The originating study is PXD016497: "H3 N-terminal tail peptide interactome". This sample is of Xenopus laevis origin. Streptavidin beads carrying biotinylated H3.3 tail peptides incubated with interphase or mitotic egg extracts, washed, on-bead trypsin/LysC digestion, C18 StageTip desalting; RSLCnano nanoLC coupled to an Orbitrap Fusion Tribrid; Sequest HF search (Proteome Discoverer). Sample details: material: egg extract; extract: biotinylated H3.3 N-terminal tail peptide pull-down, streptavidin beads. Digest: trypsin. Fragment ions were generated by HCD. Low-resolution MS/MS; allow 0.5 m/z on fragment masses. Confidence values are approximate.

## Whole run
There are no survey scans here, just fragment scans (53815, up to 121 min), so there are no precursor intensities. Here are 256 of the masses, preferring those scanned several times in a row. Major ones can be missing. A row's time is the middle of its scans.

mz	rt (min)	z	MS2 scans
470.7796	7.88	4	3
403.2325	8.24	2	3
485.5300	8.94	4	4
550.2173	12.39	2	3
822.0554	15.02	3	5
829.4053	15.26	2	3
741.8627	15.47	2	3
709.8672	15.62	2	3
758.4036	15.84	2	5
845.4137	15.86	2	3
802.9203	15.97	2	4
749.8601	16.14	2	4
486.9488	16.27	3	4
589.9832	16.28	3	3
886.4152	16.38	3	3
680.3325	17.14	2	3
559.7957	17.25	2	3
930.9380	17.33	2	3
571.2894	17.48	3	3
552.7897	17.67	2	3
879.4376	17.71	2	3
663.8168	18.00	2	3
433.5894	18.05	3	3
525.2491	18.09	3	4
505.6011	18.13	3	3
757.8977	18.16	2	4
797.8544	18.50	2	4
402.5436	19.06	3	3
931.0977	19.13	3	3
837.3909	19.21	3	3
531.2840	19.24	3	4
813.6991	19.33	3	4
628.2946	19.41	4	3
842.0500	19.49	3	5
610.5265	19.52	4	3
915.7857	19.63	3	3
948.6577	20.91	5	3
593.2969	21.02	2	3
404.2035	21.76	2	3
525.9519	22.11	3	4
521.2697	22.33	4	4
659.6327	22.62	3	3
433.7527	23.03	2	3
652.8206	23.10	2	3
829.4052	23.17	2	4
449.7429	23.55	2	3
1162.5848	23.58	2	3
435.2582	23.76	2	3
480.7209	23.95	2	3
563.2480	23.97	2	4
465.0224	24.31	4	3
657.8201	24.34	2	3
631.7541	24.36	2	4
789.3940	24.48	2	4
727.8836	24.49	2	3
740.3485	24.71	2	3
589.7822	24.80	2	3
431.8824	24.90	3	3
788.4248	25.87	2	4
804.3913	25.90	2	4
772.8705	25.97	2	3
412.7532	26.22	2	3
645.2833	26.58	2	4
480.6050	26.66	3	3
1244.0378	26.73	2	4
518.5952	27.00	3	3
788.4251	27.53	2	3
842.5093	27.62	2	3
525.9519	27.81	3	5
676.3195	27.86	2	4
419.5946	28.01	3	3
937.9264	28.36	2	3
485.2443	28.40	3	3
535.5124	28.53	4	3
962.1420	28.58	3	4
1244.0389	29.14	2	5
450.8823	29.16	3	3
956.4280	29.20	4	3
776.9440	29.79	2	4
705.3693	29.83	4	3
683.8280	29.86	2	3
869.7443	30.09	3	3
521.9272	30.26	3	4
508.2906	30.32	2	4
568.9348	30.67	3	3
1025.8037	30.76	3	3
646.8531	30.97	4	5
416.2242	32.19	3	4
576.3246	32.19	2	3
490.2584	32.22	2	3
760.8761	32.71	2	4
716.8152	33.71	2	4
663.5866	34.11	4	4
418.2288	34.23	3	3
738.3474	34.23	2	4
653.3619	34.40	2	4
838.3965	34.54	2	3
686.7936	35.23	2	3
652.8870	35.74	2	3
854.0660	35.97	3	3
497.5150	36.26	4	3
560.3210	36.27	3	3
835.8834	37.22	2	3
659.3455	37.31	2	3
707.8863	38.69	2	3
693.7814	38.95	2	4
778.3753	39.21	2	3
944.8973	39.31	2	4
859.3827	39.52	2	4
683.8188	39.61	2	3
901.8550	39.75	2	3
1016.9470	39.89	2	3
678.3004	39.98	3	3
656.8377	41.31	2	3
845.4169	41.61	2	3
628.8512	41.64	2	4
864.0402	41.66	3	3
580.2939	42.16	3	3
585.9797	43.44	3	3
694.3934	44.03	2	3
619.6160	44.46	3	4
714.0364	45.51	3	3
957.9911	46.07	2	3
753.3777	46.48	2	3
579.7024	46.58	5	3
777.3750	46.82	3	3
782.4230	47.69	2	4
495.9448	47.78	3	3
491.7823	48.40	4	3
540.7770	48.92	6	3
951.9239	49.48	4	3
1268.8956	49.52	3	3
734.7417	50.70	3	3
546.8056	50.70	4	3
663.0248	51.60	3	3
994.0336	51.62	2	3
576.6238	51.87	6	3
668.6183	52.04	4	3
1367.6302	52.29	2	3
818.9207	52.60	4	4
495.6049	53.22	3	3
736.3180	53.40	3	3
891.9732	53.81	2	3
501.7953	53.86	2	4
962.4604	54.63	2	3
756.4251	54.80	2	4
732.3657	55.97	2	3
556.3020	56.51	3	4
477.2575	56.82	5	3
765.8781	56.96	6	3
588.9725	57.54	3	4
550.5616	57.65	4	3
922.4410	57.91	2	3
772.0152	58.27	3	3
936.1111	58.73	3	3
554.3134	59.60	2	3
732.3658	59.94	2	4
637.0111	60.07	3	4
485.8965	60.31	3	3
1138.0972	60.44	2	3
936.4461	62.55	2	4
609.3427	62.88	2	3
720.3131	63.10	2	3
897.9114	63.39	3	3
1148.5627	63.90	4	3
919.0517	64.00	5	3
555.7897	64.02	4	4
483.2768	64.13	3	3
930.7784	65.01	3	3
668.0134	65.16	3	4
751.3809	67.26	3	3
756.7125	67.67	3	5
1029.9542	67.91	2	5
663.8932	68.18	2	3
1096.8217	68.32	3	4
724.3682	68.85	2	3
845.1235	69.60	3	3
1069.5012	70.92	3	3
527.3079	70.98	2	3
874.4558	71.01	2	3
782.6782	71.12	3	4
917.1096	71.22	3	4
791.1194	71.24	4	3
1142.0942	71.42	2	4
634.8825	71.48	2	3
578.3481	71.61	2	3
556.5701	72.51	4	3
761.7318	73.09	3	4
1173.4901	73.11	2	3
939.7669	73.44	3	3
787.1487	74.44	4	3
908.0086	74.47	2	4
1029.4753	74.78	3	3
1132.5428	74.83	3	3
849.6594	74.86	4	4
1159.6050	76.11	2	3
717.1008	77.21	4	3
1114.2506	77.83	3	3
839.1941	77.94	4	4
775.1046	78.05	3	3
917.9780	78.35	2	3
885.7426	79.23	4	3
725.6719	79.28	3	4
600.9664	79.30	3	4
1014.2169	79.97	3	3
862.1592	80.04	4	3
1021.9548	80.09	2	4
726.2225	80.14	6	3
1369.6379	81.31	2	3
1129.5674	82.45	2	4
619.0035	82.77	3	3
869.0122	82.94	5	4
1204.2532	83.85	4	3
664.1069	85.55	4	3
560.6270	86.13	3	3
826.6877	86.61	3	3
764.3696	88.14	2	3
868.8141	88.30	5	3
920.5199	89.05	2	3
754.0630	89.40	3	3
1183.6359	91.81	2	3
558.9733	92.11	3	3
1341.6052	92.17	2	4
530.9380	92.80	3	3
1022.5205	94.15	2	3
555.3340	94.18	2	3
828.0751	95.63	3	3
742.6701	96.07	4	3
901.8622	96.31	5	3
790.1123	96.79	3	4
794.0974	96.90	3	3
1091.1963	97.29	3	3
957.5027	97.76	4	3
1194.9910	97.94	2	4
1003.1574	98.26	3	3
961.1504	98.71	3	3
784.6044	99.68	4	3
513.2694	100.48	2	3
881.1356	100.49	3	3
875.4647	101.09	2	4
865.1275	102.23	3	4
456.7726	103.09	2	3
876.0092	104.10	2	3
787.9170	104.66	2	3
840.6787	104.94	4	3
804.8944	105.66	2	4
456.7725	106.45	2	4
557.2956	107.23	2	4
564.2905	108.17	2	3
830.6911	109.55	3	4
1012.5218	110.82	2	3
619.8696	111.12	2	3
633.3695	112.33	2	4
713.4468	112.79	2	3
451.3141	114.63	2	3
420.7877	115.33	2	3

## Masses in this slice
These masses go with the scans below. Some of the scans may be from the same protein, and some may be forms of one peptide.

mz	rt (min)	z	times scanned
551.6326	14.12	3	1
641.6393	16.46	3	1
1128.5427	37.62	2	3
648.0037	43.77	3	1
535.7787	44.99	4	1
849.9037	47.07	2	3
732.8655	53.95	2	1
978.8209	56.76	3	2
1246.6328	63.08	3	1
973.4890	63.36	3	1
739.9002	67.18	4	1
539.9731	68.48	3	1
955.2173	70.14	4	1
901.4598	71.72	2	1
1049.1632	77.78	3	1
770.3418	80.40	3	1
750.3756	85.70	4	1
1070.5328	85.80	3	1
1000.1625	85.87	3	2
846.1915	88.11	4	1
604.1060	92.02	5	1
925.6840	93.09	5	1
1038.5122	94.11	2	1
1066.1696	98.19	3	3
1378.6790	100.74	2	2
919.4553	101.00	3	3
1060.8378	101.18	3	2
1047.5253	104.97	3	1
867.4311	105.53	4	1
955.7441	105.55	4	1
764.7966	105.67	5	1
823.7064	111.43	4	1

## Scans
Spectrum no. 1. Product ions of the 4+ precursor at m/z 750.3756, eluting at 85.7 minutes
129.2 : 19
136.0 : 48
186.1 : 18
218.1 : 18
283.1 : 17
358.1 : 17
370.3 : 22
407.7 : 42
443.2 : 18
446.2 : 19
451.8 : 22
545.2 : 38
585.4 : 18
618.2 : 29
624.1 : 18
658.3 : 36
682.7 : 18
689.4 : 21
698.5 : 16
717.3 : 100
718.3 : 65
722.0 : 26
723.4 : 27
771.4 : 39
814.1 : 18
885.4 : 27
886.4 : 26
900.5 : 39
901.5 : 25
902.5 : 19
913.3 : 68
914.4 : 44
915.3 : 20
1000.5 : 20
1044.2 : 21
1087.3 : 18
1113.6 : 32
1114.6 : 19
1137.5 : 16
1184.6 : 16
Potential peptides:
1. MADHYVPVPGGANNNNYANVELIVDIAK 99%
Protein: acetyl-CoA carboxylase (LOC108715603, A0A1L8HZX3)
Explained peaks: 136.0 imm. Y; 218.1 y2; 407.7 b7^2; 446.2 y4; 545.2 y5; 618.2 b5; 658.3 y6; 717.3 b6; 771.4 y7; 900.5 y8; 901.5 y8+i; 913.3 b8; 914.4 b8+i; 1000.5 b19^2; 1113.6 y10; 1184.6 y11

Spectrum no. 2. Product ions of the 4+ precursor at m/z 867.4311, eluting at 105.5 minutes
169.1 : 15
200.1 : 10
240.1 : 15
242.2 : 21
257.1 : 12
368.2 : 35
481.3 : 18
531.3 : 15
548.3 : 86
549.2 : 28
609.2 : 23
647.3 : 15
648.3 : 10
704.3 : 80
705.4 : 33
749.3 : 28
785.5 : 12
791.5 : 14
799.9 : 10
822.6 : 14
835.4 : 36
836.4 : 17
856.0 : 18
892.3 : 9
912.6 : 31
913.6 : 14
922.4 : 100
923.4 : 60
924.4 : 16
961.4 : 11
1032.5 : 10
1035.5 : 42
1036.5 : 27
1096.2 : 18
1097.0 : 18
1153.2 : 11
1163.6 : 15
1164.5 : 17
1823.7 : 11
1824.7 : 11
Potential peptides:
1. LQVEHPCT[-18.0106]EM[+15.9949]ICDVNLPAAQLQISMGVPLYR 25%
2. LQVEHPCTEM[+15.9949]ICD[-18.0106]VNLPAAQLQISMGVPLYR 25%
3. LQVE[-18.0106]HPCTEM[+15.9949]ICDVNLPAAQLQISMGVPLYR 15%
4. LQVEHPCTE[-18.0106]M[+15.9949]ICDVNLPAAQLQISMGVPLYR 15%
Localization is not certain.
Protein: acetyl-CoA carboxylase (LOC108715603, A0A1L8HZX3)
Explained peaks for the leading candidate: 242.2 b2; 531.3 y4-NH3; 548.3 y4; 549.2 y4+i; 647.3 y5; 704.3 y6 or b6; 749.3 b13^2; 822.6 y15^2; 835.4 y7; 836.4 y7+i; 856.0 b15^2; 912.6 b16^2; 922.4 y8; 923.4 y8+i; 961.4 b17^2; 1032.5 b19^2; 1035.5 y9; 1036.5 y9+i; 1096.2 b20^2; 1163.6 y10; 1823.7 b16; 1824.7 b16+i

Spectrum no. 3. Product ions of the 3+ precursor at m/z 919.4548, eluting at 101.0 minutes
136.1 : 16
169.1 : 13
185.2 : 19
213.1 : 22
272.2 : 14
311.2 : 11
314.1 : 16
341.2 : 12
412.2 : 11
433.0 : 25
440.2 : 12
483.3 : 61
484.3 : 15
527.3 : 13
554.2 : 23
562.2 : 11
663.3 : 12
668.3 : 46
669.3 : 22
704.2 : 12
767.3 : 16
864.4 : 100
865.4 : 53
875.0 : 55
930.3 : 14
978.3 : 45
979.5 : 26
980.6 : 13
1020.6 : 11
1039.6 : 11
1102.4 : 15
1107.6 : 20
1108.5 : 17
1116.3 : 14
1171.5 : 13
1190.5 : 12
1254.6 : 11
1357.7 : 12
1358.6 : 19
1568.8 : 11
Potential peptides:
1. VLYGETPWGVSPICFENPVNAPNPR 99%
Protein: acetyl-CoA carboxylase (LOC108715603, A0A1L8HZX3)
Explained peaks: 136.1 imm. Y; 185.2 a2; 213.1 b2; 272.2 y2; 433.0 b4 or y8^2; 483.3 y4; 484.3 y4+i; 554.2 y5; 562.2 b5; 663.3 b6; 668.3 y6; 669.3 y6+i; 767.3 y7; 864.4 y8; 865.4 y8+i; 978.3 y9; 979.5 y9+i; 1102.4 b10; 1107.6 y10; 1108.5 y10+i; 1171.5 b11-H2O; 1254.6 y11; 1357.7 y12

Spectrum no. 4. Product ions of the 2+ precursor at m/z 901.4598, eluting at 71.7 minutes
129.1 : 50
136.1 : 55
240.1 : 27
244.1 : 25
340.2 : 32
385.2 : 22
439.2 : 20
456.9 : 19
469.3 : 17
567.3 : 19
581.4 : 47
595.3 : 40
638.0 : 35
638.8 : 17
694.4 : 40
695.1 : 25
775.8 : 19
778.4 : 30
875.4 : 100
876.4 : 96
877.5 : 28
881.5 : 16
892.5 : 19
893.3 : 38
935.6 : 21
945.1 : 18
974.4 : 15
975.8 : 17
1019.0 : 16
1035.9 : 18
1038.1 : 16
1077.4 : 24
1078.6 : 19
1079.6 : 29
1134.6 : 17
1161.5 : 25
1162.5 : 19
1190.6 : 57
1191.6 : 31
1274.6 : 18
Potential peptides:
1. QQQNIICVPPELYEK 99%
Protein: acetyl-CoA carboxylase (LOC108715603, A0A1L8HZX3)
Explained peaks: 129.1 y1-H2O; 136.1 imm. Y; 240.1 b2-NH3; 385.2 b3; 439.2 y3; 595.3 b5-NH3; 778.4 y6; 875.4 y7; 892.5 parent-H2O^2; 893.3 parent-NH3^2; 974.4 y8; 1077.4 y9; 1190.6 y10; 1191.6 y10+i

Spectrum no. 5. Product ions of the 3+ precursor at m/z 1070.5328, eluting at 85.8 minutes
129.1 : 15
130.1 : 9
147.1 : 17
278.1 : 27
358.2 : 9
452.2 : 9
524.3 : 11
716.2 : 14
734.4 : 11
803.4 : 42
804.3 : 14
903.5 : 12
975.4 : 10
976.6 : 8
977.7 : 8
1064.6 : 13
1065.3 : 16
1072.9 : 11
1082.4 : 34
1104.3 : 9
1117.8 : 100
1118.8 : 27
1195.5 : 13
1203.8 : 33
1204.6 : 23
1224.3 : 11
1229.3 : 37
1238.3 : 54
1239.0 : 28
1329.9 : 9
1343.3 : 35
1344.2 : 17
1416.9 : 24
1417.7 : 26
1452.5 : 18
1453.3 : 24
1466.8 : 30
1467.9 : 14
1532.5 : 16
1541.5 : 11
Potential peptides:
1. MAERAEDFPNLFRQ[+0.9840]VQTEAPGSPIFVMK 25%
2. MAERAEDFPN[+0.9840]LFRQVQTEAPGSPIFVMK 15%
Localization is not certain.
Protein: acetyl-CoA carboxylase (LOC108715603, A0A1L8HZX3), if the peptide is right
Explained peaks for the leading candidate: 129.1 y1-H2O; 147.1 y1; 278.1 y2; 524.3 y4; 734.4 y6; 803.4 b7 or y21^3; 903.5 b15^2; 975.4 y9; 1064.6 parent-H2O^3; 1082.4 y19^2 or b18^2; 1117.8 b19^2; 1203.8 y21^2; 1238.3 b22^2; 1343.3 b24^2; 1466.8 b26^2; 1532.5 b27^2

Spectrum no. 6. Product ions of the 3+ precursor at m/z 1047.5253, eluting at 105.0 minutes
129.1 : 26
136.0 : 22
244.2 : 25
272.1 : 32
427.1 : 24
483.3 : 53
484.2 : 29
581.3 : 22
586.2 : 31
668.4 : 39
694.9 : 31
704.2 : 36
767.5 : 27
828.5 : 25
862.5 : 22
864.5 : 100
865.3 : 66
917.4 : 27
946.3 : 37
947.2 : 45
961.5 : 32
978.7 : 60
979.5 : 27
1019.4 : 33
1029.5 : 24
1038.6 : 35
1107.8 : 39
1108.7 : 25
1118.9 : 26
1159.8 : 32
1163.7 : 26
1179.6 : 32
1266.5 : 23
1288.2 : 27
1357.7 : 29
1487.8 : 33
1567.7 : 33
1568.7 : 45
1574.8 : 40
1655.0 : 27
Against scan 3, this peptide measures about 384.21 Da heavier. Recurring here: scan 3's y2, y4, y6, y7, y8, y9, y10 and y12. Moved by the same mass: that scan's b5 to 946.3 (b8 here).
Potential peptides:
1. DIRVLYGETPWGVSPICFENPVNAPNPR 90%
Protein: acetyl-CoA carboxylase (LOC108715603, A0A1L8HZX3)
Explained peaks: 136.0 imm. Y; 272.1 y2; 483.3 y4; 668.4 y6; 767.5 y7; 864.5 y8; 865.3 y8+i; 946.3 b8; 978.7 y9; 979.5 y9+i; 1029.5 b9-H2O; 1107.8 y10; 1108.7 y10+i; 1357.7 y12; 1567.7 y14; 1655.0 y15

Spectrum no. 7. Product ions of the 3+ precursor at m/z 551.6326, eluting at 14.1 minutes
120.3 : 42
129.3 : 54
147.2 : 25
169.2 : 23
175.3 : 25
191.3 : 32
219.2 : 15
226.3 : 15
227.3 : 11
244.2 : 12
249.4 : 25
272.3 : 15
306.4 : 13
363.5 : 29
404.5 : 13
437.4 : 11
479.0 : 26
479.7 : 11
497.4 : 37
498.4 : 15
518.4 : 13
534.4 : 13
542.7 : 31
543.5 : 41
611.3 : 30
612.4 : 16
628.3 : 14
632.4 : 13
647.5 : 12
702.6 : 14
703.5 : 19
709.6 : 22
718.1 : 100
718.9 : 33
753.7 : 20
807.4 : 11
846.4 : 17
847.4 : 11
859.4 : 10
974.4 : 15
Potential peptides:
1. FAPSRGTEPVNPKPR 99%
Protein: acetyl-CoA carboxylase (LOC108715603, A0A1L8HZX3)
Explained peaks: 120.3 imm. F; 175.3 y1; 191.3 a2; 219.2 b2; 249.4 y4^2; 272.3 y2; 306.4 y5^2; 404.5 y7^2; 497.4 y4; 498.4 y4+i; 611.3 y5; 718.1 y13^2; 753.7 y14^2; 807.4 y7; 846.4 b8; 847.4 b8+i

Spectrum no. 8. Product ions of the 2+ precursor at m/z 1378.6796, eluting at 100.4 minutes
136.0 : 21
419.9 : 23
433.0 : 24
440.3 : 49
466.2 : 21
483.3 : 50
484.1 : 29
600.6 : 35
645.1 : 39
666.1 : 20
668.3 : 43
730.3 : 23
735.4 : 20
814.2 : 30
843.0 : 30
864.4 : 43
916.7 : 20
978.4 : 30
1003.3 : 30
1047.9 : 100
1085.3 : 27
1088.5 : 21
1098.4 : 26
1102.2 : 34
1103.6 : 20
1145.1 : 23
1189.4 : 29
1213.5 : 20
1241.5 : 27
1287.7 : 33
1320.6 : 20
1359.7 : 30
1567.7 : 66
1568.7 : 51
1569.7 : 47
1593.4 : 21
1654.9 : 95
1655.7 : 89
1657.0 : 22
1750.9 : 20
Same neutral mass as scan 3, at another charge. Recurring here: scan 3's b10, y4, y6, y8 and y9.
Potential peptides:
1. VLYGETPWGVSPICFENPVNAPNPR 90%
Protein: acetyl-CoA carboxylase (LOC108715603, A0A1L8HZX3)
Explained peaks: 136.0 imm. Y; 433.0 b4; 466.2 y4-NH3; 483.3 y4; 645.1 b6-H2O; 668.3 y6; 864.4 y8; 978.4 y9; 1003.3 b9; 1047.9 y19^2; 1098.4 y20^2; 1102.2 b10; 1189.4 b11; 1567.7 y14; 1568.7 y14+i; 1654.9 y15; 1655.7 y15+i; 1750.9 a16

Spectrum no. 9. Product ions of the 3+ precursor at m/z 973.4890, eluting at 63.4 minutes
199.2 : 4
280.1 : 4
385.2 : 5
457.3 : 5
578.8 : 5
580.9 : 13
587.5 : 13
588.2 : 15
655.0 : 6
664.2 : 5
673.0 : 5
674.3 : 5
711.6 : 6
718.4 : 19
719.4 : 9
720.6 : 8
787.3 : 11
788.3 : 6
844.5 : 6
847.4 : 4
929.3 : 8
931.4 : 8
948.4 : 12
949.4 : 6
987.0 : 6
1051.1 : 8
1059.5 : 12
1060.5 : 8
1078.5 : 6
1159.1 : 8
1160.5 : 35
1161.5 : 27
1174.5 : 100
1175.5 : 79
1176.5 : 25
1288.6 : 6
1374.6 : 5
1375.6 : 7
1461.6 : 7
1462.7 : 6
Potential peptides:
1. RNSQTSLGSQTPSLSSLPETEPLTTMR 99%
Protein: acetyl-CoA carboxylase (LOC108715603, A0A1L8HZX3)
Explained peaks: 580.9 b11^2; 588.2 y10^2; 673.0 b13^2; 674.3 b6; 718.4 y6; 719.4 y6+i; 787.3 b7; 788.3 b7+i; 844.5 b8; 847.4 y7; 948.4 y8; 949.4 y8+i; 1059.5 b10; 1160.5 b11; 1161.5 b11+i; 1174.5 y10; 1175.5 y10+i; 1374.6 y12; 1461.6 y13; 1462.7 y13+i

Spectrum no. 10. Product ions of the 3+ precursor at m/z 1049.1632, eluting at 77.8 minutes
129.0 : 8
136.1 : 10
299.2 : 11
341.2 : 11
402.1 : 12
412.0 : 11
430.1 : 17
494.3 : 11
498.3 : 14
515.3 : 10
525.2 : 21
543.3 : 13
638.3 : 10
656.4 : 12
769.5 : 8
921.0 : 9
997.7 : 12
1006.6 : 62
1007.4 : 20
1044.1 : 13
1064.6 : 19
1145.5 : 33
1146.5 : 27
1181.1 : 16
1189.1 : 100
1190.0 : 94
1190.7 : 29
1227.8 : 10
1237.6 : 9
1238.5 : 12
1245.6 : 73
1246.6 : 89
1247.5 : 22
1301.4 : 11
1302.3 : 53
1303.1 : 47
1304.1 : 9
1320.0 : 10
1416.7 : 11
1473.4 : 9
Potential peptides:
1. LSDGGLLLSYDGNSYTTYMKEEVDRYR 90%
Protein: acetyl-CoA carboxylase (LOC108715603, A0A1L8HZX3)
Explained peaks: 136.1 imm. Y; 430.1 b5; 494.3 y3; 515.3 a6; 525.2 b6-H2O; 543.3 b6; 638.3 b7-H2O; 656.4 b7; 769.5 b8; 921.0 y14^2; 997.7 y16-H2O^2; 1006.6 y16^2; 1145.5 y18^2; 1189.1 y19^2; 1245.6 y20^2; 1302.3 y21^2; 1473.4 y25^2

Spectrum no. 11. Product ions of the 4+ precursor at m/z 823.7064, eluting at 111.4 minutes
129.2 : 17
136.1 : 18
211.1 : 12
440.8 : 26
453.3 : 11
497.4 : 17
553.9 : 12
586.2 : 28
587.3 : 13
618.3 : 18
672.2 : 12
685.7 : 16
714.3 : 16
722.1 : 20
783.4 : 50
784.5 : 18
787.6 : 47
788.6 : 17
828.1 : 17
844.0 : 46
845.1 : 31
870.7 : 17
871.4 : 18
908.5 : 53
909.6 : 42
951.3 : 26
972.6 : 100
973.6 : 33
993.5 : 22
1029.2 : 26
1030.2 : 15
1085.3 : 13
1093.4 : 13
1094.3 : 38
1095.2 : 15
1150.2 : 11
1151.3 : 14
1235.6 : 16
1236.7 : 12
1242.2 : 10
Potential peptides:
1. TLRDPSLPLLELQEIMTSVSTRIPPTVER 90%
Protein: acetyl-CoA carboxylase (LOC108715603, A0A1L8HZX3)
Explained peaks: 440.8 b8^2; 497.4 b9^2; 553.9 b10^2; 618.3 b11^2; 722.1 y13^2; 783.4 b7; 784.5 b7+i; 787.6 y14^2; 828.1 b22^3; 844.0 y15^2; 908.5 y16^2; 972.6 y17^2; 993.5 b9; 1029.2 y18^2; 1093.4 y19^2; 1150.2 y20^2; 1235.6 b11; 1236.7 b11+i

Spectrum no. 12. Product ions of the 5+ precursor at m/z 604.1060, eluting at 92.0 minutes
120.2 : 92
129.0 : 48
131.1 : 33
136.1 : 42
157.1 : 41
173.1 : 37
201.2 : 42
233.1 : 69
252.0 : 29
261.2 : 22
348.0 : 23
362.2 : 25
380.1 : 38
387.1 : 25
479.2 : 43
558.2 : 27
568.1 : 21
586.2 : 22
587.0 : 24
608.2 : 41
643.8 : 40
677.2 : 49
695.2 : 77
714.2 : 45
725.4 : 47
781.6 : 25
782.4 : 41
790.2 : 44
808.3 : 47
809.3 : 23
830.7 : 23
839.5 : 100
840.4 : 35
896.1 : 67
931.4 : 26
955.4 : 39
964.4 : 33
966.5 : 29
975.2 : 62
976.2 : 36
Potential peptides:
1. HNQVESIFLSAIDLYGHQFCPDNLKK 99%
Protein: acetyl-CoA carboxylase (LOC108715603, A0A1L8HZX3)
Explained peaks: 120.2 imm. F; 129.0 y1-H2O; 136.1 imm. Y; 252.0 b2; 348.0 b6^2; 362.2 b3-H2O; 380.1 b3; 479.2 b4; 608.2 b5; 643.8 y11^2; 677.2 b6-H2O; 695.2 b6; 714.2 y6; 725.4 y12^2; 808.3 b7; 809.3 b7+i; 830.7 y14-NH3^2 or y14-H2O^2; 839.5 y14^2; 896.1 y15^2; 931.4 y16^2; 955.4 b8; 964.4 y8; 975.2 y17^2

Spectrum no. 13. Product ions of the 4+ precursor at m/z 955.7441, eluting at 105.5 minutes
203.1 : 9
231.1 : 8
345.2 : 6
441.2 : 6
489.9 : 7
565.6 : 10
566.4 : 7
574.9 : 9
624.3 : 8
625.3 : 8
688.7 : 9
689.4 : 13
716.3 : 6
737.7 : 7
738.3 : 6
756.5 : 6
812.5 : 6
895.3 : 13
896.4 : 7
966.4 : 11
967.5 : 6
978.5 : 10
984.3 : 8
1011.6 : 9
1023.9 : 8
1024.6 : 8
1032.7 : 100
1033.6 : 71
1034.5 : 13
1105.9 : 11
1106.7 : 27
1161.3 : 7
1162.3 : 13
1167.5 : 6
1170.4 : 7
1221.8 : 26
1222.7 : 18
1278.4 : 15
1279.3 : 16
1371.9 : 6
Potential peptides:
1. VMAQYASNITSVLCQFPSQQIASILDSHAATLQRK 90%
Protein: acetyl-CoA carboxylase (LOC108715603, A0A1L8HZX3)
Explained peaks: 203.1 a2; 231.1 b2; 489.9 b9^2; 688.7 y19^3; 716.3 y6; 812.5 y15^2; 978.5 b9; 984.3 y18^2; 1011.6 y9; 1032.7 y19^2; 1105.9 y20^2; 1161.3 y21-H2O^2; 1170.4 y21^2; 1221.8 y22^2; 1278.4 y23^2

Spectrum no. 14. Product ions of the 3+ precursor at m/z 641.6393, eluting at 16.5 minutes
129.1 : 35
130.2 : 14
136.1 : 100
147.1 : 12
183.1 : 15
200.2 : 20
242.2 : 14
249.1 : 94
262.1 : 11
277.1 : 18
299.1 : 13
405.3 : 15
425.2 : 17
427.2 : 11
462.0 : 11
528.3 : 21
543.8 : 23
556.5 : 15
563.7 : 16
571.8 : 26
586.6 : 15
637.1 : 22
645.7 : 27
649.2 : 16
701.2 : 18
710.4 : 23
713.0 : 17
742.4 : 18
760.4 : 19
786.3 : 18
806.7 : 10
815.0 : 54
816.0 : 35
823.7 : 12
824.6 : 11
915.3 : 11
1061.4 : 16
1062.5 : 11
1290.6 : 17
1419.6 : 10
Potential peptides:
1. YLQVETQFQHSHYDK 99%
Protein: acetyl-CoA carboxylase (LOC108715603, A0A1L8HZX3)
Explained peaks: 129.1 y1-H2O; 136.1 imm. Y; 147.1 y1; 249.1 a2; 262.1 y2; 277.1 b2; 405.3 b3; 425.2 y3; 645.7 y10^2; 649.2 y5; 710.4 y11^2; 786.3 y6; 815.0 y13-H2O^2; 823.7 y13^2; 1061.4 y8; 1062.5 y8+i; 1290.6 y10; 1419.6 y11

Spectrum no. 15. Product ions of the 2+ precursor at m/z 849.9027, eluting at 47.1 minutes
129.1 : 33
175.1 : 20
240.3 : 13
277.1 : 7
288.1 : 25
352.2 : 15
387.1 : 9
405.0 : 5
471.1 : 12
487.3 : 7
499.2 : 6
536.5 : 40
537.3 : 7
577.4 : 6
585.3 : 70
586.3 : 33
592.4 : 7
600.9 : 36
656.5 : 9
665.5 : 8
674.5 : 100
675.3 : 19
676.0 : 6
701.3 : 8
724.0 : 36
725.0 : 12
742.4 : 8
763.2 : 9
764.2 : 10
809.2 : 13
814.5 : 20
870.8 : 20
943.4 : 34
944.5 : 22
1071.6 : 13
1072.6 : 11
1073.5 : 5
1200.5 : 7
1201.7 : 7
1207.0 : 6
Potential peptides:
1. TC[+47.9847]VFEKENDPTVLR 90%
Protein: acetyl-CoA carboxylase (LOC108715603, A0A1L8HZX3)
Explained peaks: 175.1 y1; 288.1 y2; 352.2 b3; 387.1 y3; 471.1 a4; 499.2 b4; 536.5 y9^2; 585.3 y5; 586.3 y5+i; 600.9 y10^2; 665.5 y11-H2O^2; 674.5 y11^2; 724.0 y12^2; 814.5 y7; 943.4 y8; 944.5 y8+i; 1071.6 y9; 1072.6 y9+i; 1200.5 y10

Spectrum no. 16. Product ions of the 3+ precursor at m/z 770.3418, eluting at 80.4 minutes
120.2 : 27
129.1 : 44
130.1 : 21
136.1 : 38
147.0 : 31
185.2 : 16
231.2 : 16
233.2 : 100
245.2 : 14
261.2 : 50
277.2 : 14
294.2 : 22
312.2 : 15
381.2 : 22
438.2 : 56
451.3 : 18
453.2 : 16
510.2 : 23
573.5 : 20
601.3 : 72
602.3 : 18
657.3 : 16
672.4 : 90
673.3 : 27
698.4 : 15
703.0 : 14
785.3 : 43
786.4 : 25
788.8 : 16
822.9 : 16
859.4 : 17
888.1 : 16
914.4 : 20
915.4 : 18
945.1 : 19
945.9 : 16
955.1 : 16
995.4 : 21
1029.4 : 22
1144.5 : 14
Potential peptides:
1. FILGSSEDNSDDDELAYGSFK 99%
Protein: acetyl-CoA carboxylase (LOC108715603, A0A1L8HZX3)
Explained peaks: 129.1 y1-H2O; 136.1 imm. Y; 147.0 y1; 233.2 a2; 261.2 b2; 294.2 y2; 381.2 y3; 438.2 y4; 601.3 y5; 602.3 y5+i; 672.4 y6; 673.3 y6+i; 698.4 b13^2; 785.3 y7; 786.4 y7+i; 788.8 y14^2; 914.4 y8; 1029.4 y9; 1144.5 y10

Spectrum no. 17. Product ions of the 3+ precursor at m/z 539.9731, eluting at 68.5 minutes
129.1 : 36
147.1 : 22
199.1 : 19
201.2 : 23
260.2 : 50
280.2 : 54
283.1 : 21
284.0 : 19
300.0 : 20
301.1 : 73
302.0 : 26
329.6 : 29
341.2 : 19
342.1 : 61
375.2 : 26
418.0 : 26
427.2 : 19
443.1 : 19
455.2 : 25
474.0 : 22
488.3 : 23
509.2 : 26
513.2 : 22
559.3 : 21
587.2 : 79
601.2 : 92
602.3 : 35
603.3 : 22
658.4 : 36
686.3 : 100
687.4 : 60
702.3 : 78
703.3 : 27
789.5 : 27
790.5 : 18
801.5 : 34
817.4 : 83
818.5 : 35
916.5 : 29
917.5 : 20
Potential peptides:
1. AIRFVVMVTPEDLK 99%
Protein: acetyl-CoA carboxylase (LOC108715603, A0A1L8HZX3)
Explained peaks: 129.1 y1-H2O; 147.1 y1; 260.2 y2; 301.1 y5^2; 341.2 b3; 375.2 y3; 488.3 b4; 509.2 b9^2; 559.3 a5; 587.2 b5; 601.2 y5; 602.3 y5+i; 686.3 b6; 702.3 y6; 703.3 y6+i; 801.5 y7; 817.4 b7; 818.5 b7+i; 916.5 b8; 917.5 b8+i

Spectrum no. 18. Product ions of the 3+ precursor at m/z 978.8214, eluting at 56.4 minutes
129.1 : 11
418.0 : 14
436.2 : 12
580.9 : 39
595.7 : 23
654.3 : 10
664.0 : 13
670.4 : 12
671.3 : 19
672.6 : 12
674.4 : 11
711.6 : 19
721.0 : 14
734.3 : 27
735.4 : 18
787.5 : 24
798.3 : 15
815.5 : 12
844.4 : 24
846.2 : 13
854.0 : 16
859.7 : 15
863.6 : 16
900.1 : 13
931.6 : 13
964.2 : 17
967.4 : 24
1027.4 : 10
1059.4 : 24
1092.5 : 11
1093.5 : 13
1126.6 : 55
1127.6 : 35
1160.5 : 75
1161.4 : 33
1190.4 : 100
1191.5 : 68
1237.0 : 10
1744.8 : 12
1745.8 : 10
Against scan 9, the neutral mass is about 16.00 Da heavier. Shared peaks include scan 9's b6, b8, b10, b11, b11^2 and b13^2. Shifted by that mass, divided by the ion's charge: scan 9's y6 to 734.3, y7 to 863.6, y8 to 964.2, y10 to 1190.4, y10^2 to 595.7.
Potential peptides:
1. RNSQTSLGSQTPSLSSLPETEPLTTM[+15.9949]R 90%
Protein: acetyl-CoA carboxylase (LOC108715603, A0A1L8HZX3)
Explained peaks: 129.1 a1; 580.9 b11^2; 595.7 y10^2; 664.0 b13-H2O^2; 672.6 b13^2; 674.4 b6; 734.3 y6; 844.4 b8; 846.2 y7-NH3; 863.6 y7; 964.2 y8; 1027.4 b20-H2O^2; 1059.4 b10; 1093.5 y9; 1160.5 b11; 1161.4 b11+i; 1190.4 y10; 1191.5 y10+i; 1744.8 b17; 1745.8 b17+i

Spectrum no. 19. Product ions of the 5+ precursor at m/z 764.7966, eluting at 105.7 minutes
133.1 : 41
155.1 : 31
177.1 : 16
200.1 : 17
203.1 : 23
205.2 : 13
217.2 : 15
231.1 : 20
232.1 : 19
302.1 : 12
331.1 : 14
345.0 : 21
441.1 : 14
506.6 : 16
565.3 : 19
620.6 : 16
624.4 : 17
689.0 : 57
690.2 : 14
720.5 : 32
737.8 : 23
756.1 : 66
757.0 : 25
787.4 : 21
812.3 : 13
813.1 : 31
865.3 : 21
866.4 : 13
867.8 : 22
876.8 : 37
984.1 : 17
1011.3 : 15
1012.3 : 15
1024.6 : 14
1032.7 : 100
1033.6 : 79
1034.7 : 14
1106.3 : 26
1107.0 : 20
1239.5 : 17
The same neutral mass as scan 13, in a different charge state and at about the same time. The peaks in common include that scan's b2, y9, y18^2, y19^2, y19^3 and y20^2.
Potential peptides:
1. VMAQYASNITSVLCQFPSQQIASILDSHAATLQRK 90%
Protein: acetyl-CoA carboxylase (LOC108715603, A0A1L8HZX3)
Explained peaks: 203.1 a2; 231.1 b2; 302.1 b3; 506.6 y9^2; 565.3 a5; 620.6 y11^2; 689.0 y19^3; 720.5 y13^2; 737.8 y20^3; 756.1 y14^2; 787.4 y7; 865.3 b8; 866.4 b8+i; 876.8 y16^2; 984.1 y18^2; 1011.3 y9; 1032.7 y19^2; 1106.3 y20^2; 1239.5 y11

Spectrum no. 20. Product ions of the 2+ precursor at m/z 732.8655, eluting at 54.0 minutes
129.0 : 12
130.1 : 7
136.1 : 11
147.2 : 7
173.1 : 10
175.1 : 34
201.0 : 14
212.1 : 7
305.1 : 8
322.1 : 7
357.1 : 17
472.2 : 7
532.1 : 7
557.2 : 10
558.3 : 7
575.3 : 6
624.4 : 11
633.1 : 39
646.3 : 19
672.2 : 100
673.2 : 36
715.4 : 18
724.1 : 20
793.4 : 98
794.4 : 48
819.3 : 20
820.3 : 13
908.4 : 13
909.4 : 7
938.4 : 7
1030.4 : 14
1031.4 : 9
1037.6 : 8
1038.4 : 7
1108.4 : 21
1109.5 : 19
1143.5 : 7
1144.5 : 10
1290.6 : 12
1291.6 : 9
Potential peptides:
1. AERAEDFPNLFR 99%
Protein: acetyl-CoA carboxylase (LOC108715603, A0A1L8HZX3)
Explained peaks: 173.1 a2; 175.1 y1; 201.0 b2; 305.1 y2-NH3; 322.1 y2; 357.1 b3; 532.1 y4-NH3; 557.2 b5; 633.1 y10^2; 646.3 y5; 672.2 b6; 673.2 b6+i; 793.4 y6; 794.4 y6+i; 819.3 b7; 820.3 b7+i; 908.4 y7; 909.4 y7+i; 1030.4 b9; 1031.4 b9+i; 1037.6 y8; 1038.4 y8+i; 1108.4 y9; 1109.5 y9+i; 1143.5 b10; 1290.6 b11; 1291.6 b11+i

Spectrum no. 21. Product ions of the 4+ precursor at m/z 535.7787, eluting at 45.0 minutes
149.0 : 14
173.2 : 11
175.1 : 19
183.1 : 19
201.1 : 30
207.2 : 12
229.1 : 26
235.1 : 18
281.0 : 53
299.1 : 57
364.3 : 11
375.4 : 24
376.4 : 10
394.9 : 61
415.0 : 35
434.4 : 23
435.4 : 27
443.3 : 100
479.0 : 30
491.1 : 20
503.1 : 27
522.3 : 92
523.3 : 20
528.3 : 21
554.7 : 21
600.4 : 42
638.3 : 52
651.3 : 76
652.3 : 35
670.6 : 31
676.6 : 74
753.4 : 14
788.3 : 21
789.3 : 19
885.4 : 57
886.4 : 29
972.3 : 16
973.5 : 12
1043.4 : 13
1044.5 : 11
Potential peptides:
1. LDLHRDFTVASPHEFVTR 99%
Protein: acetyl-CoA carboxylase (LOC108715603, A0A1L8HZX3)
Explained peaks: 175.1 y1; 201.1 a2; 229.1 b2; 394.9 y6^2; 443.3 y7^2; 522.3 y4 or y9^2; 554.7 y14^3; 600.4 y15^3; 638.3 y16^3; 651.3 y5; 652.3 y5+i; 676.6 y17^3 or b12^2; 753.4 y13^2; 788.3 y6; 885.4 y7; 886.4 y7+i; 972.3 y8; 973.5 y8+i; 1043.4 y9; 1044.5 y9+i

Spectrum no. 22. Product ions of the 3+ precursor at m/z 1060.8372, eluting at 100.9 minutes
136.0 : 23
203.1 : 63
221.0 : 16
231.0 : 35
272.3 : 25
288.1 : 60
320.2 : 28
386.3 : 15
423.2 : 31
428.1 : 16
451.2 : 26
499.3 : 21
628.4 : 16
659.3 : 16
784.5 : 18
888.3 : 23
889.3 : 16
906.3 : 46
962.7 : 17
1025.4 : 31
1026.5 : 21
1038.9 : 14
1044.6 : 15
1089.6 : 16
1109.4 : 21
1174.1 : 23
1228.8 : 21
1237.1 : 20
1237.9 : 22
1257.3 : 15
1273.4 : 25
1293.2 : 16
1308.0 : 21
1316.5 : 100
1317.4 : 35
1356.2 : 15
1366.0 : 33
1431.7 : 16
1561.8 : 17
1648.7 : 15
Potential peptides:
1. MVGYVSAGTVEYLYSEDGSFHFLELNPR 99%
Protein: acetyl-CoA carboxylase (LOC108715603, A0A1L8HZX3)
Explained peaks: 136.0 imm. Y; 203.1 a2; 231.0 b2; 272.3 y2; 288.1 b3; 386.3 y3; 423.2 a4; 451.2 b4; 499.3 y4; 628.4 y5; 659.3 y11^2; 888.3 y7; 889.3 y7+i; 906.3 y15^2; 962.7 y16^2; 1025.4 y8; 1026.5 y8+i; 1237.1 y21^2; 1316.5 y11 or y23^2; 1366.0 y24^2; 1431.7 y12

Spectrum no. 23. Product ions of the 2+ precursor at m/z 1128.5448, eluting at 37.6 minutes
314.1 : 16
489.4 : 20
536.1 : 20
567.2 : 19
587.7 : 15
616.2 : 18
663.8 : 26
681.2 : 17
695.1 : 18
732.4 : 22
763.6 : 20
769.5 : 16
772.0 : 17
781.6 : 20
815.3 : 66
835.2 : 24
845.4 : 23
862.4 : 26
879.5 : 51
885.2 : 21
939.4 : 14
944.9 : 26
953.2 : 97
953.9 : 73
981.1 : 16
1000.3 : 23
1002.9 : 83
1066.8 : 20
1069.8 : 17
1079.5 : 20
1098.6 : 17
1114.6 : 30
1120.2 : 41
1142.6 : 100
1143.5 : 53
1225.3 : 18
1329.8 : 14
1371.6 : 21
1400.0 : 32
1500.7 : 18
Against scan 15, this peptide measures about 557.28 Da heavier. Shifted by that mass: scan 15's y1 to 732.4 (y7 here), y2 to 845.4 (y8 here), y5 to 1142.6 (y11 here), y7 to 1371.6 (y13 here), y8 to 1500.7 (y14 here).
Potential peptides:
1. TC[+47.9847]VFEKENDPTVLRSPSTGK 85%
Protein: acetyl-CoA carboxylase (LOC108715603, A0A1L8HZX3)
Explained peaks: 489.4 y5; 732.4 y7; 815.3 y15^2; 845.4 y8; 879.5 y16^2; 885.2 b7; 953.2 y17^2; 1002.9 y18^2; 1114.6 b9; 1142.6 y11; 1143.5 y11+i; 1371.6 y13; 1500.7 y14

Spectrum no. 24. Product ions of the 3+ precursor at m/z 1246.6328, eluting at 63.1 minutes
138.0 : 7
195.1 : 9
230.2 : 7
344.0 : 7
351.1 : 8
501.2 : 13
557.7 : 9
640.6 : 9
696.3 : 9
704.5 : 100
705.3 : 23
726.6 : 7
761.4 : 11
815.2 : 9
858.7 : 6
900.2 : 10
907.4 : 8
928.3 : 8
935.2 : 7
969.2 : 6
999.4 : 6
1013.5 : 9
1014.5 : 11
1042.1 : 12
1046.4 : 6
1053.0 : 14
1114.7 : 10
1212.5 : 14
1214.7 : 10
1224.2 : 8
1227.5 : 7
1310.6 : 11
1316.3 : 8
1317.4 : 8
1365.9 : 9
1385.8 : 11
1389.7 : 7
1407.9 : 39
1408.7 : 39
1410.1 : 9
Potential peptides:
1. TQTGANTSGQIQETNSGVNLDTLPPVTPSLSKPEQK 90%
Protein: acetyl-CoA carboxylase (LOC108715603, A0A1L8HZX3)
Explained peaks: 138.0 y2^2; 230.2 b2; 501.2 y4; 557.7 y10^2; 704.5 y13^2; 761.4 b8; 928.3 b10-H2O; 1013.5 y9; 1114.7 y10; 1214.7 b24^2; 1310.6 y12; 1407.9 y13; 1408.7 y13+i

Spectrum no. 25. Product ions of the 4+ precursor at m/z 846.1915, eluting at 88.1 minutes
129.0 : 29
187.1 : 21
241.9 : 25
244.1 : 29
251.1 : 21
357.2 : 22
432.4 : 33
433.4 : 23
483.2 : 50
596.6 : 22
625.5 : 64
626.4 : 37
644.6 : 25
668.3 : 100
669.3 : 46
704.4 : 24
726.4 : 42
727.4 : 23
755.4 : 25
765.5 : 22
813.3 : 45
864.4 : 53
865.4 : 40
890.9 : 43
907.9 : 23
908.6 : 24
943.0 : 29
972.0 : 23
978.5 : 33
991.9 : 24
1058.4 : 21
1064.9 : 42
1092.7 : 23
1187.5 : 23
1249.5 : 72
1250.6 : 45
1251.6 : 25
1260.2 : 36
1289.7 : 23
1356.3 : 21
Compared with scan 6, the neutral mass is about 241.18 Da heavier. The peaks in common include that scan's y4, y6, y8 and y9. Moved by the same mass: scan 6's b8 to 1187.5 (b10 here).
Potential peptides:
1. IKDIRVLYGETPWGVSPICFENPVNAPNPR 90%
Protein: acetyl-CoA carboxylase (LOC108715603, A0A1L8HZX3)
Explained peaks: 357.2 b3; 483.2 y4; 668.3 y6; 669.3 y6+i; 864.4 y8; 907.9 b16^2; 978.5 y9; 1064.9 b19^2; 1187.5 b10

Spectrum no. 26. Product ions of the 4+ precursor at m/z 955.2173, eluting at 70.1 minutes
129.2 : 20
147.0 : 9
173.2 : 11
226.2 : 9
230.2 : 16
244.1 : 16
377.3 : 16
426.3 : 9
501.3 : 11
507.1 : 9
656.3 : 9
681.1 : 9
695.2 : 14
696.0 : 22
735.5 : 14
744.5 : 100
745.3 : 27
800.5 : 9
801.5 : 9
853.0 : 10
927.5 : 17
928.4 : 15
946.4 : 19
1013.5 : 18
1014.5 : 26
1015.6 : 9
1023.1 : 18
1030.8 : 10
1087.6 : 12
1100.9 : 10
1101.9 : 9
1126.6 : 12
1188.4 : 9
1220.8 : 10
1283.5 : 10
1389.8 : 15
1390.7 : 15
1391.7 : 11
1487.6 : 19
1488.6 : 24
Relative to scan 24, the neutral mass is about 79.96 Da heavier. Recurring here: that scan's b2, y4 and y9. Moved by the same mass, divided by the ion's charge: that scan's y12 to 1390.7, y13 to 1487.6, y13^2 to 744.5.
Potential peptides:
1. TQTGANTSGQIQETNSGVNLDTLPPVT[+79.9663]PSLSKPEQK 85%
Protein: acetyl-CoA carboxylase (LOC108715603, A0A1L8HZX3)
Explained peaks: 147.0 y1; 230.2 b2; 501.3 y4; 656.3 b7-H2O; 696.0 y12^2; 744.5 y13^2; 946.4 b10; 1013.5 y9; 1100.9 y20^2 or b22-H2O^2; 1389.8 y13-H3PO4; 1390.7 y12; 1391.7 y12+i; 1487.6 y13

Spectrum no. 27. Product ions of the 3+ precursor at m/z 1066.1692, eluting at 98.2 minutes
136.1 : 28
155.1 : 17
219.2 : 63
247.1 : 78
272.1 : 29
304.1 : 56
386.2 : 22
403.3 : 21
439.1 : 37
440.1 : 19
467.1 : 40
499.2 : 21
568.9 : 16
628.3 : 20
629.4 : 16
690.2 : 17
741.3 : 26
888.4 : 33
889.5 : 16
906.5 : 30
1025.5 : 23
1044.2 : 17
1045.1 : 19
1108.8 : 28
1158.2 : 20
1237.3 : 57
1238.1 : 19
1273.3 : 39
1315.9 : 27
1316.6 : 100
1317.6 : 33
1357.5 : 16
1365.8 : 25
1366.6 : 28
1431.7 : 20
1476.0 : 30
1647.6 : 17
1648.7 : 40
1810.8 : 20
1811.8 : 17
Relative to scan 22, the neutral mass is about 16.00 Da heavier. Recurring here: scan 22's y3, y4, y5, y7, y8, y12, y21^2 and y24^2. Shifted by that mass: that scan's b2 to 247.1, b3 to 304.1, b4 to 467.1.
Potential peptides:
1. M[+15.9949]VGYVSAGTVEYLYSEDGSFHFLELNPR 99%
Protein: acetyl-CoA carboxylase (LOC108715603, A0A1L8HZX3)
Explained peaks: 136.1 imm. Y; 219.2 a2; 247.1 b2; 272.1 y2; 304.1 b3; 386.2 y3; 439.1 a4; 467.1 b4; 499.2 y4; 628.3 y5; 741.3 y6; 888.4 y7; 889.5 y7+i; 1025.5 y8; 1044.2 y17^2; 1108.8 y18^2; 1158.2 y19^2; 1237.3 y21^2; 1315.9 y23^2; 1316.6 y11; 1317.6 y11+i; 1365.8 y24^2; 1431.7 y12; 1476.0 y26^2; 1647.6 y14; 1810.8 y15; 1811.8 y15+i

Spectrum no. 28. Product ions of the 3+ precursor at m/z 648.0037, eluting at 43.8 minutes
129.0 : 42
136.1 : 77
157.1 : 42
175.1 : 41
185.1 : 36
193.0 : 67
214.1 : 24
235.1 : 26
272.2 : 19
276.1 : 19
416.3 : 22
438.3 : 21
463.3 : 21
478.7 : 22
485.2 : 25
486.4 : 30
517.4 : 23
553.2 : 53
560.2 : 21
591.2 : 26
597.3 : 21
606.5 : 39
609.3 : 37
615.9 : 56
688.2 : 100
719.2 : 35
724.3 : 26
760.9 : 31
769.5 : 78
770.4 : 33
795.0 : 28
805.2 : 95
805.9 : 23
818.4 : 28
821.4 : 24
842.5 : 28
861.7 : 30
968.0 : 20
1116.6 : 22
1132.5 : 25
Potential peptides:
1. GYIAYELNSLQHHQLR 99%
Protein: acetyl-CoA carboxylase (LOC108715603, A0A1L8HZX3)
Explained peaks: 136.1 imm. Y; 157.1 y1-H2O; 175.1 y1; 193.0 a2; 416.3 y3; 553.2 y4; 688.2 y11^2; 769.5 y12^2; 805.2 y13^2; 818.4 y6; 861.7 y14^2; 1132.5 y9

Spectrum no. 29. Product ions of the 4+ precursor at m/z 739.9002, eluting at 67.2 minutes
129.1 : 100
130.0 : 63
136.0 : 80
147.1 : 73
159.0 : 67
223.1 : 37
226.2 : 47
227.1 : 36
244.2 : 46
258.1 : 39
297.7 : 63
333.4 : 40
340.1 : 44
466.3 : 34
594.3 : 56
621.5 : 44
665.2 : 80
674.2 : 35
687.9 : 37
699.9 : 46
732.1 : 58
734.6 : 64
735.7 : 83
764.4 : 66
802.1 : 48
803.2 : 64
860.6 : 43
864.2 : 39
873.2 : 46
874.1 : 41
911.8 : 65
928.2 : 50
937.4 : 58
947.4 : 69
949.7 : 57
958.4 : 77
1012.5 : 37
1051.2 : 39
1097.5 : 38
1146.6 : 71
Potential peptides:
1. RIPVQAVW[+31.9898]AGWGHASENPKLPELLQK 15%
2. RIPVQAVWAGW[+31.9898]GHASENPKLPELLQK 10%
Localization is not certain.
Protein: acetyl-CoA carboxylase (LOC108715603, A0A1L8HZX3), if the peptide is right
Explained peaks for the leading candidate: 129.1 a1 or y1-H2O; 147.1 y1; 159.0 imm. W; 297.7 b5^2; 333.4 b6^2; 466.3 b4; 594.3 b5; 665.2 b6; 735.7 parent-H2O^4; 764.4 b7; 864.2 y23^3; 1097.5 y19^2; 1146.6 y20^2

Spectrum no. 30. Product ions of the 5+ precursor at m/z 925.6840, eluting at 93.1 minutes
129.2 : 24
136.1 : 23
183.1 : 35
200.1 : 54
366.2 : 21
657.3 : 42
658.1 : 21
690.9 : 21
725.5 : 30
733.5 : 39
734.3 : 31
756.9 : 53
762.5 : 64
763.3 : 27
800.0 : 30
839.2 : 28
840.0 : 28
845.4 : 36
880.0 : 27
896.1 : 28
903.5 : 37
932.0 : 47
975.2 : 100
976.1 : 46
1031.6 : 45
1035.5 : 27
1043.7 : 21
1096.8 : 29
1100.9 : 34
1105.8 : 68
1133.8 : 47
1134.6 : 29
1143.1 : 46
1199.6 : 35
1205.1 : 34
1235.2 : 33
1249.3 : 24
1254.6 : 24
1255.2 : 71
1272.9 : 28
Potential peptides:
1. QVLIASHLPSYELRHNQVESIFLSAIDLYGHQFCPDNLKK with an M+1 precursor 90%
Protein: acetyl-CoA carboxylase (LOC108715603, A0A1L8HZX3)
Explained peaks: 129.2 y1-H2O; 136.1 imm. Y; 200.1 a2; 725.5 y12^2; 839.2 y14^2; 880.0 y23^3; 896.1 y15^2; 975.2 y17^2; 1031.6 y18^2; 1043.7 b18^2; 1205.1 y21^2; 1254.6 y32^3; 1272.9 b22-H2O^2

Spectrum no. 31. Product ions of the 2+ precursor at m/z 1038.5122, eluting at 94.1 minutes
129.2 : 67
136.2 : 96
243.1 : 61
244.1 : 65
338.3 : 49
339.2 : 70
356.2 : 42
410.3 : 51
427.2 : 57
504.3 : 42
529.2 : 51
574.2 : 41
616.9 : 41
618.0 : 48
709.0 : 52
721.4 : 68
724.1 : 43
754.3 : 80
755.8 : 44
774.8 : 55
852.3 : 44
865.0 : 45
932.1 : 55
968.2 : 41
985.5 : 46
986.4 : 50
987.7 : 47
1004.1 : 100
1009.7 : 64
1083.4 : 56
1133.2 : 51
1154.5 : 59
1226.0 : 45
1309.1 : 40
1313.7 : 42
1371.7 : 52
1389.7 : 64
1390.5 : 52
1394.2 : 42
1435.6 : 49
Potential peptides:
1. QNIAFLGPPSQAMW[+31.9898]ALGDK 35%
Protein: acetyl-CoA carboxylase (LOC108715603, A0A1L8HZX3), if the peptide is right
Explained peaks: 129.2 y1-H2O; 243.1 b2; 338.3 b3-H2O; 339.2 b3-NH3; 356.2 b3; 410.3 b4-NH3; 427.2 b4; 574.2 b5; 721.4 y6; 852.3 y7; 1389.7 y13

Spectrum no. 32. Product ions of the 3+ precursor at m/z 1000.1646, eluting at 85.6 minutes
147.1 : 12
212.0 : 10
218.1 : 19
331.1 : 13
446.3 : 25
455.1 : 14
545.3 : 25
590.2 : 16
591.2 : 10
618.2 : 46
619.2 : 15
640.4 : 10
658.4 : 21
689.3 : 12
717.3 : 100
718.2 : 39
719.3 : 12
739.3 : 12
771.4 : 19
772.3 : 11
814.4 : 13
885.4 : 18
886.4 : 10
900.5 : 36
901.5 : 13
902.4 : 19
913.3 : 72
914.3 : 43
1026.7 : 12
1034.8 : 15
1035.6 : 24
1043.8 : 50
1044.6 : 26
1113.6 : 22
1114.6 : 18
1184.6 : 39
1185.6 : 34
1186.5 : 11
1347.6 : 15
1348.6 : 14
Same neutral mass as scan 1, at another charge and at about the same time. Recurring here: scan 1's y2, y4, y5, y6, y7, y8, y10 and y11.
Potential peptides:
1. MADHYVPVPGGANNNNYANVELIVDIAK 99%
Protein: acetyl-CoA carboxylase (LOC108715603, A0A1L8HZX3)
Explained peaks: 147.1 y1; 218.1 y2; 331.1 y3; 446.3 y4; 455.1 b4; 545.3 y5; 590.2 a5; 618.2 b5; 619.2 b5+i; 640.4 y6-H2O; 658.4 y6; 717.3 b6; 718.2 b6+i; 771.4 y7; 772.3 y7+i; 814.4 b7; 885.4 a8; 900.5 y8; 901.5 y8+i; 902.4 y16^2; 913.3 b8; 914.3 b8+i; 1043.8 y20^2; 1113.6 y10; 1184.6 y11; 1185.6 y11+i; 1347.6 y12; 1348.6 y12+i

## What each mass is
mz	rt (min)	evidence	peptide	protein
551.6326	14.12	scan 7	FAPSRGTEPVNPKPR	acetyl-CoA carboxylase (A0A1L8HZX3)
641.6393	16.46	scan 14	YLQVETQFQHSHYDK	acetyl-CoA carboxylase (A0A1L8HZX3)
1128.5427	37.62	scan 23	TC[+47.9847]VFEKENDPTVLRSPSTGK	acetyl-CoA carboxylase (A0A1L8HZX3)
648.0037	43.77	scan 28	GYIAYELNSLQHHQLR	acetyl-CoA carboxylase (A0A1L8HZX3)
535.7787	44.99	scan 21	LDLHRDFTVASPHEFVTR	acetyl-CoA carboxylase (A0A1L8HZX3)
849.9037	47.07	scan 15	TC[+47.9847]VFEKENDPTVLR	acetyl-CoA carboxylase (A0A1L8HZX3)
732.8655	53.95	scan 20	AERAEDFPNLFR	acetyl-CoA carboxylase (A0A1L8HZX3)
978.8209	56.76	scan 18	RNSQTSLGSQTPSLSSLPETEPLTTM[+15.9949]R	acetyl-CoA carboxylase (A0A1L8HZX3)
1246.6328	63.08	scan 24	TQTGANTSGQIQETNSGVNLDTLPPVTPSLSKPEQK	acetyl-CoA carboxylase (A0A1L8HZX3)
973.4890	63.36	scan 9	RNSQTSLGSQTPSLSSLPETEPLTTMR	acetyl-CoA carboxylase (A0A1L8HZX3)
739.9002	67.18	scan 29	RIPVQAVW[+31.9898]AGWGHASENPKLPELLQK (only a guess)	acetyl-CoA carboxylase (A0A1L8HZX3), if the peptide is right
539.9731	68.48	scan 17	AIRFVVMVTPEDLK	acetyl-CoA carboxylase (A0A1L8HZX3)
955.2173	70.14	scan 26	TQTGANTSGQIQETNSGVNLDTLPPVT[+79.9663]PSLSKPEQK	acetyl-CoA carboxylase (A0A1L8HZX3)
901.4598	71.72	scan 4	QQQNIICVPPELYEK	acetyl-CoA carboxylase (A0A1L8HZX3)
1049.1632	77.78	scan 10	LSDGGLLLSYDGNSYTTYMKEEVDRYR	acetyl-CoA carboxylase (A0A1L8HZX3)
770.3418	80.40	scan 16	FILGSSEDNSDDDELAYGSFK	acetyl-CoA carboxylase (A0A1L8HZX3)
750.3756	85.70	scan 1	MADHYVPVPGGANNNNYANVELIVDIAK	acetyl-CoA carboxylase (A0A1L8HZX3)
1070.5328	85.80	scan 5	MAERAEDFPNLFRQ[+0.9840]VQTEAPGSPIFVMK (only a guess)	acetyl-CoA carboxylase (A0A1L8HZX3), if the peptide is right
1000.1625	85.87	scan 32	MADHYVPVPGGANNNNYANVELIVDIAK	acetyl-CoA carboxylase (A0A1L8HZX3)
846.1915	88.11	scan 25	IKDIRVLYGETPWGVSPICFENPVNAPNPR	acetyl-CoA carboxylase (A0A1L8HZX3)
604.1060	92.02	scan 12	HNQVESIFLSAIDLYGHQFCPDNLKK	acetyl-CoA carboxylase (A0A1L8HZX3)
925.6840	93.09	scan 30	QVLIASHLPSYELRHNQVESIFLSAIDLYGHQFCPDNLKK with an M+1 precursor	acetyl-CoA carboxylase (A0A1L8HZX3)
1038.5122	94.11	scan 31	QNIAFLGPPSQAMW[+31.9898]ALGDK (only a guess)	acetyl-CoA carboxylase (A0A1L8HZX3), if the peptide is right
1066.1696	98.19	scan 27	M[+15.9949]VGYVSAGTVEYLYSEDGSFHFLELNPR	acetyl-CoA carboxylase (A0A1L8HZX3)
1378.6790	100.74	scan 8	VLYGETPWGVSPICFENPVNAPNPR	acetyl-CoA carboxylase (A0A1L8HZX3)
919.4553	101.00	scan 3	VLYGETPWGVSPICFENPVNAPNPR	acetyl-CoA carboxylase (A0A1L8HZX3)
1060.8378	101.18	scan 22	MVGYVSAGTVEYLYSEDGSFHFLELNPR	acetyl-CoA carboxylase (A0A1L8HZX3)
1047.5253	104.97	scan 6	DIRVLYGETPWGVSPICFENPVNAPNPR	acetyl-CoA carboxylase (A0A1L8HZX3)
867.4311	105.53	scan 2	LQVEHPCT[-18.0106]EM[+15.9949]ICDVNLPAAQLQISMGVPLYR (site uncertain)	acetyl-CoA carboxylase (A0A1L8HZX3)
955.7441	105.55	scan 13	VMAQYASNITSVLCQFPSQQIASILDSHAATLQRK	acetyl-CoA carboxylase (A0A1L8HZX3)
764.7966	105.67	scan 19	VMAQYASNITSVLCQFPSQQIASILDSHAATLQRK	acetyl-CoA carboxylase (A0A1L8HZX3)
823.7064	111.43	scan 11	TLRDPSLPLLELQEIMTSVSTRIPPTVER	acetyl-CoA carboxylase (A0A1L8HZX3)

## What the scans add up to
- Scans 1, 2, 3, 4, 6, 7, 8, 9, 10, 11, 12, 13, 14, 15, 16, 17, 18, 19, 20, 21, 22, 23, 24, 25, 26, 27, 28, 30 and 32: 23 peptides of acetyl-CoA carboxylase (LOC108715603, A0A1L8HZX3). These scans cover residues 68-103, 107-121, 128-148, 152-178, 196-213, 252-265, 273-300, 377-391, 427-438, 517-605, 812-838, 845-864, 991-1019, 1024-1058, 1097-1111, 1186-1225 and 1260-1275 of its 2426 residues. Scans 5, 29 and 31 may belong here too.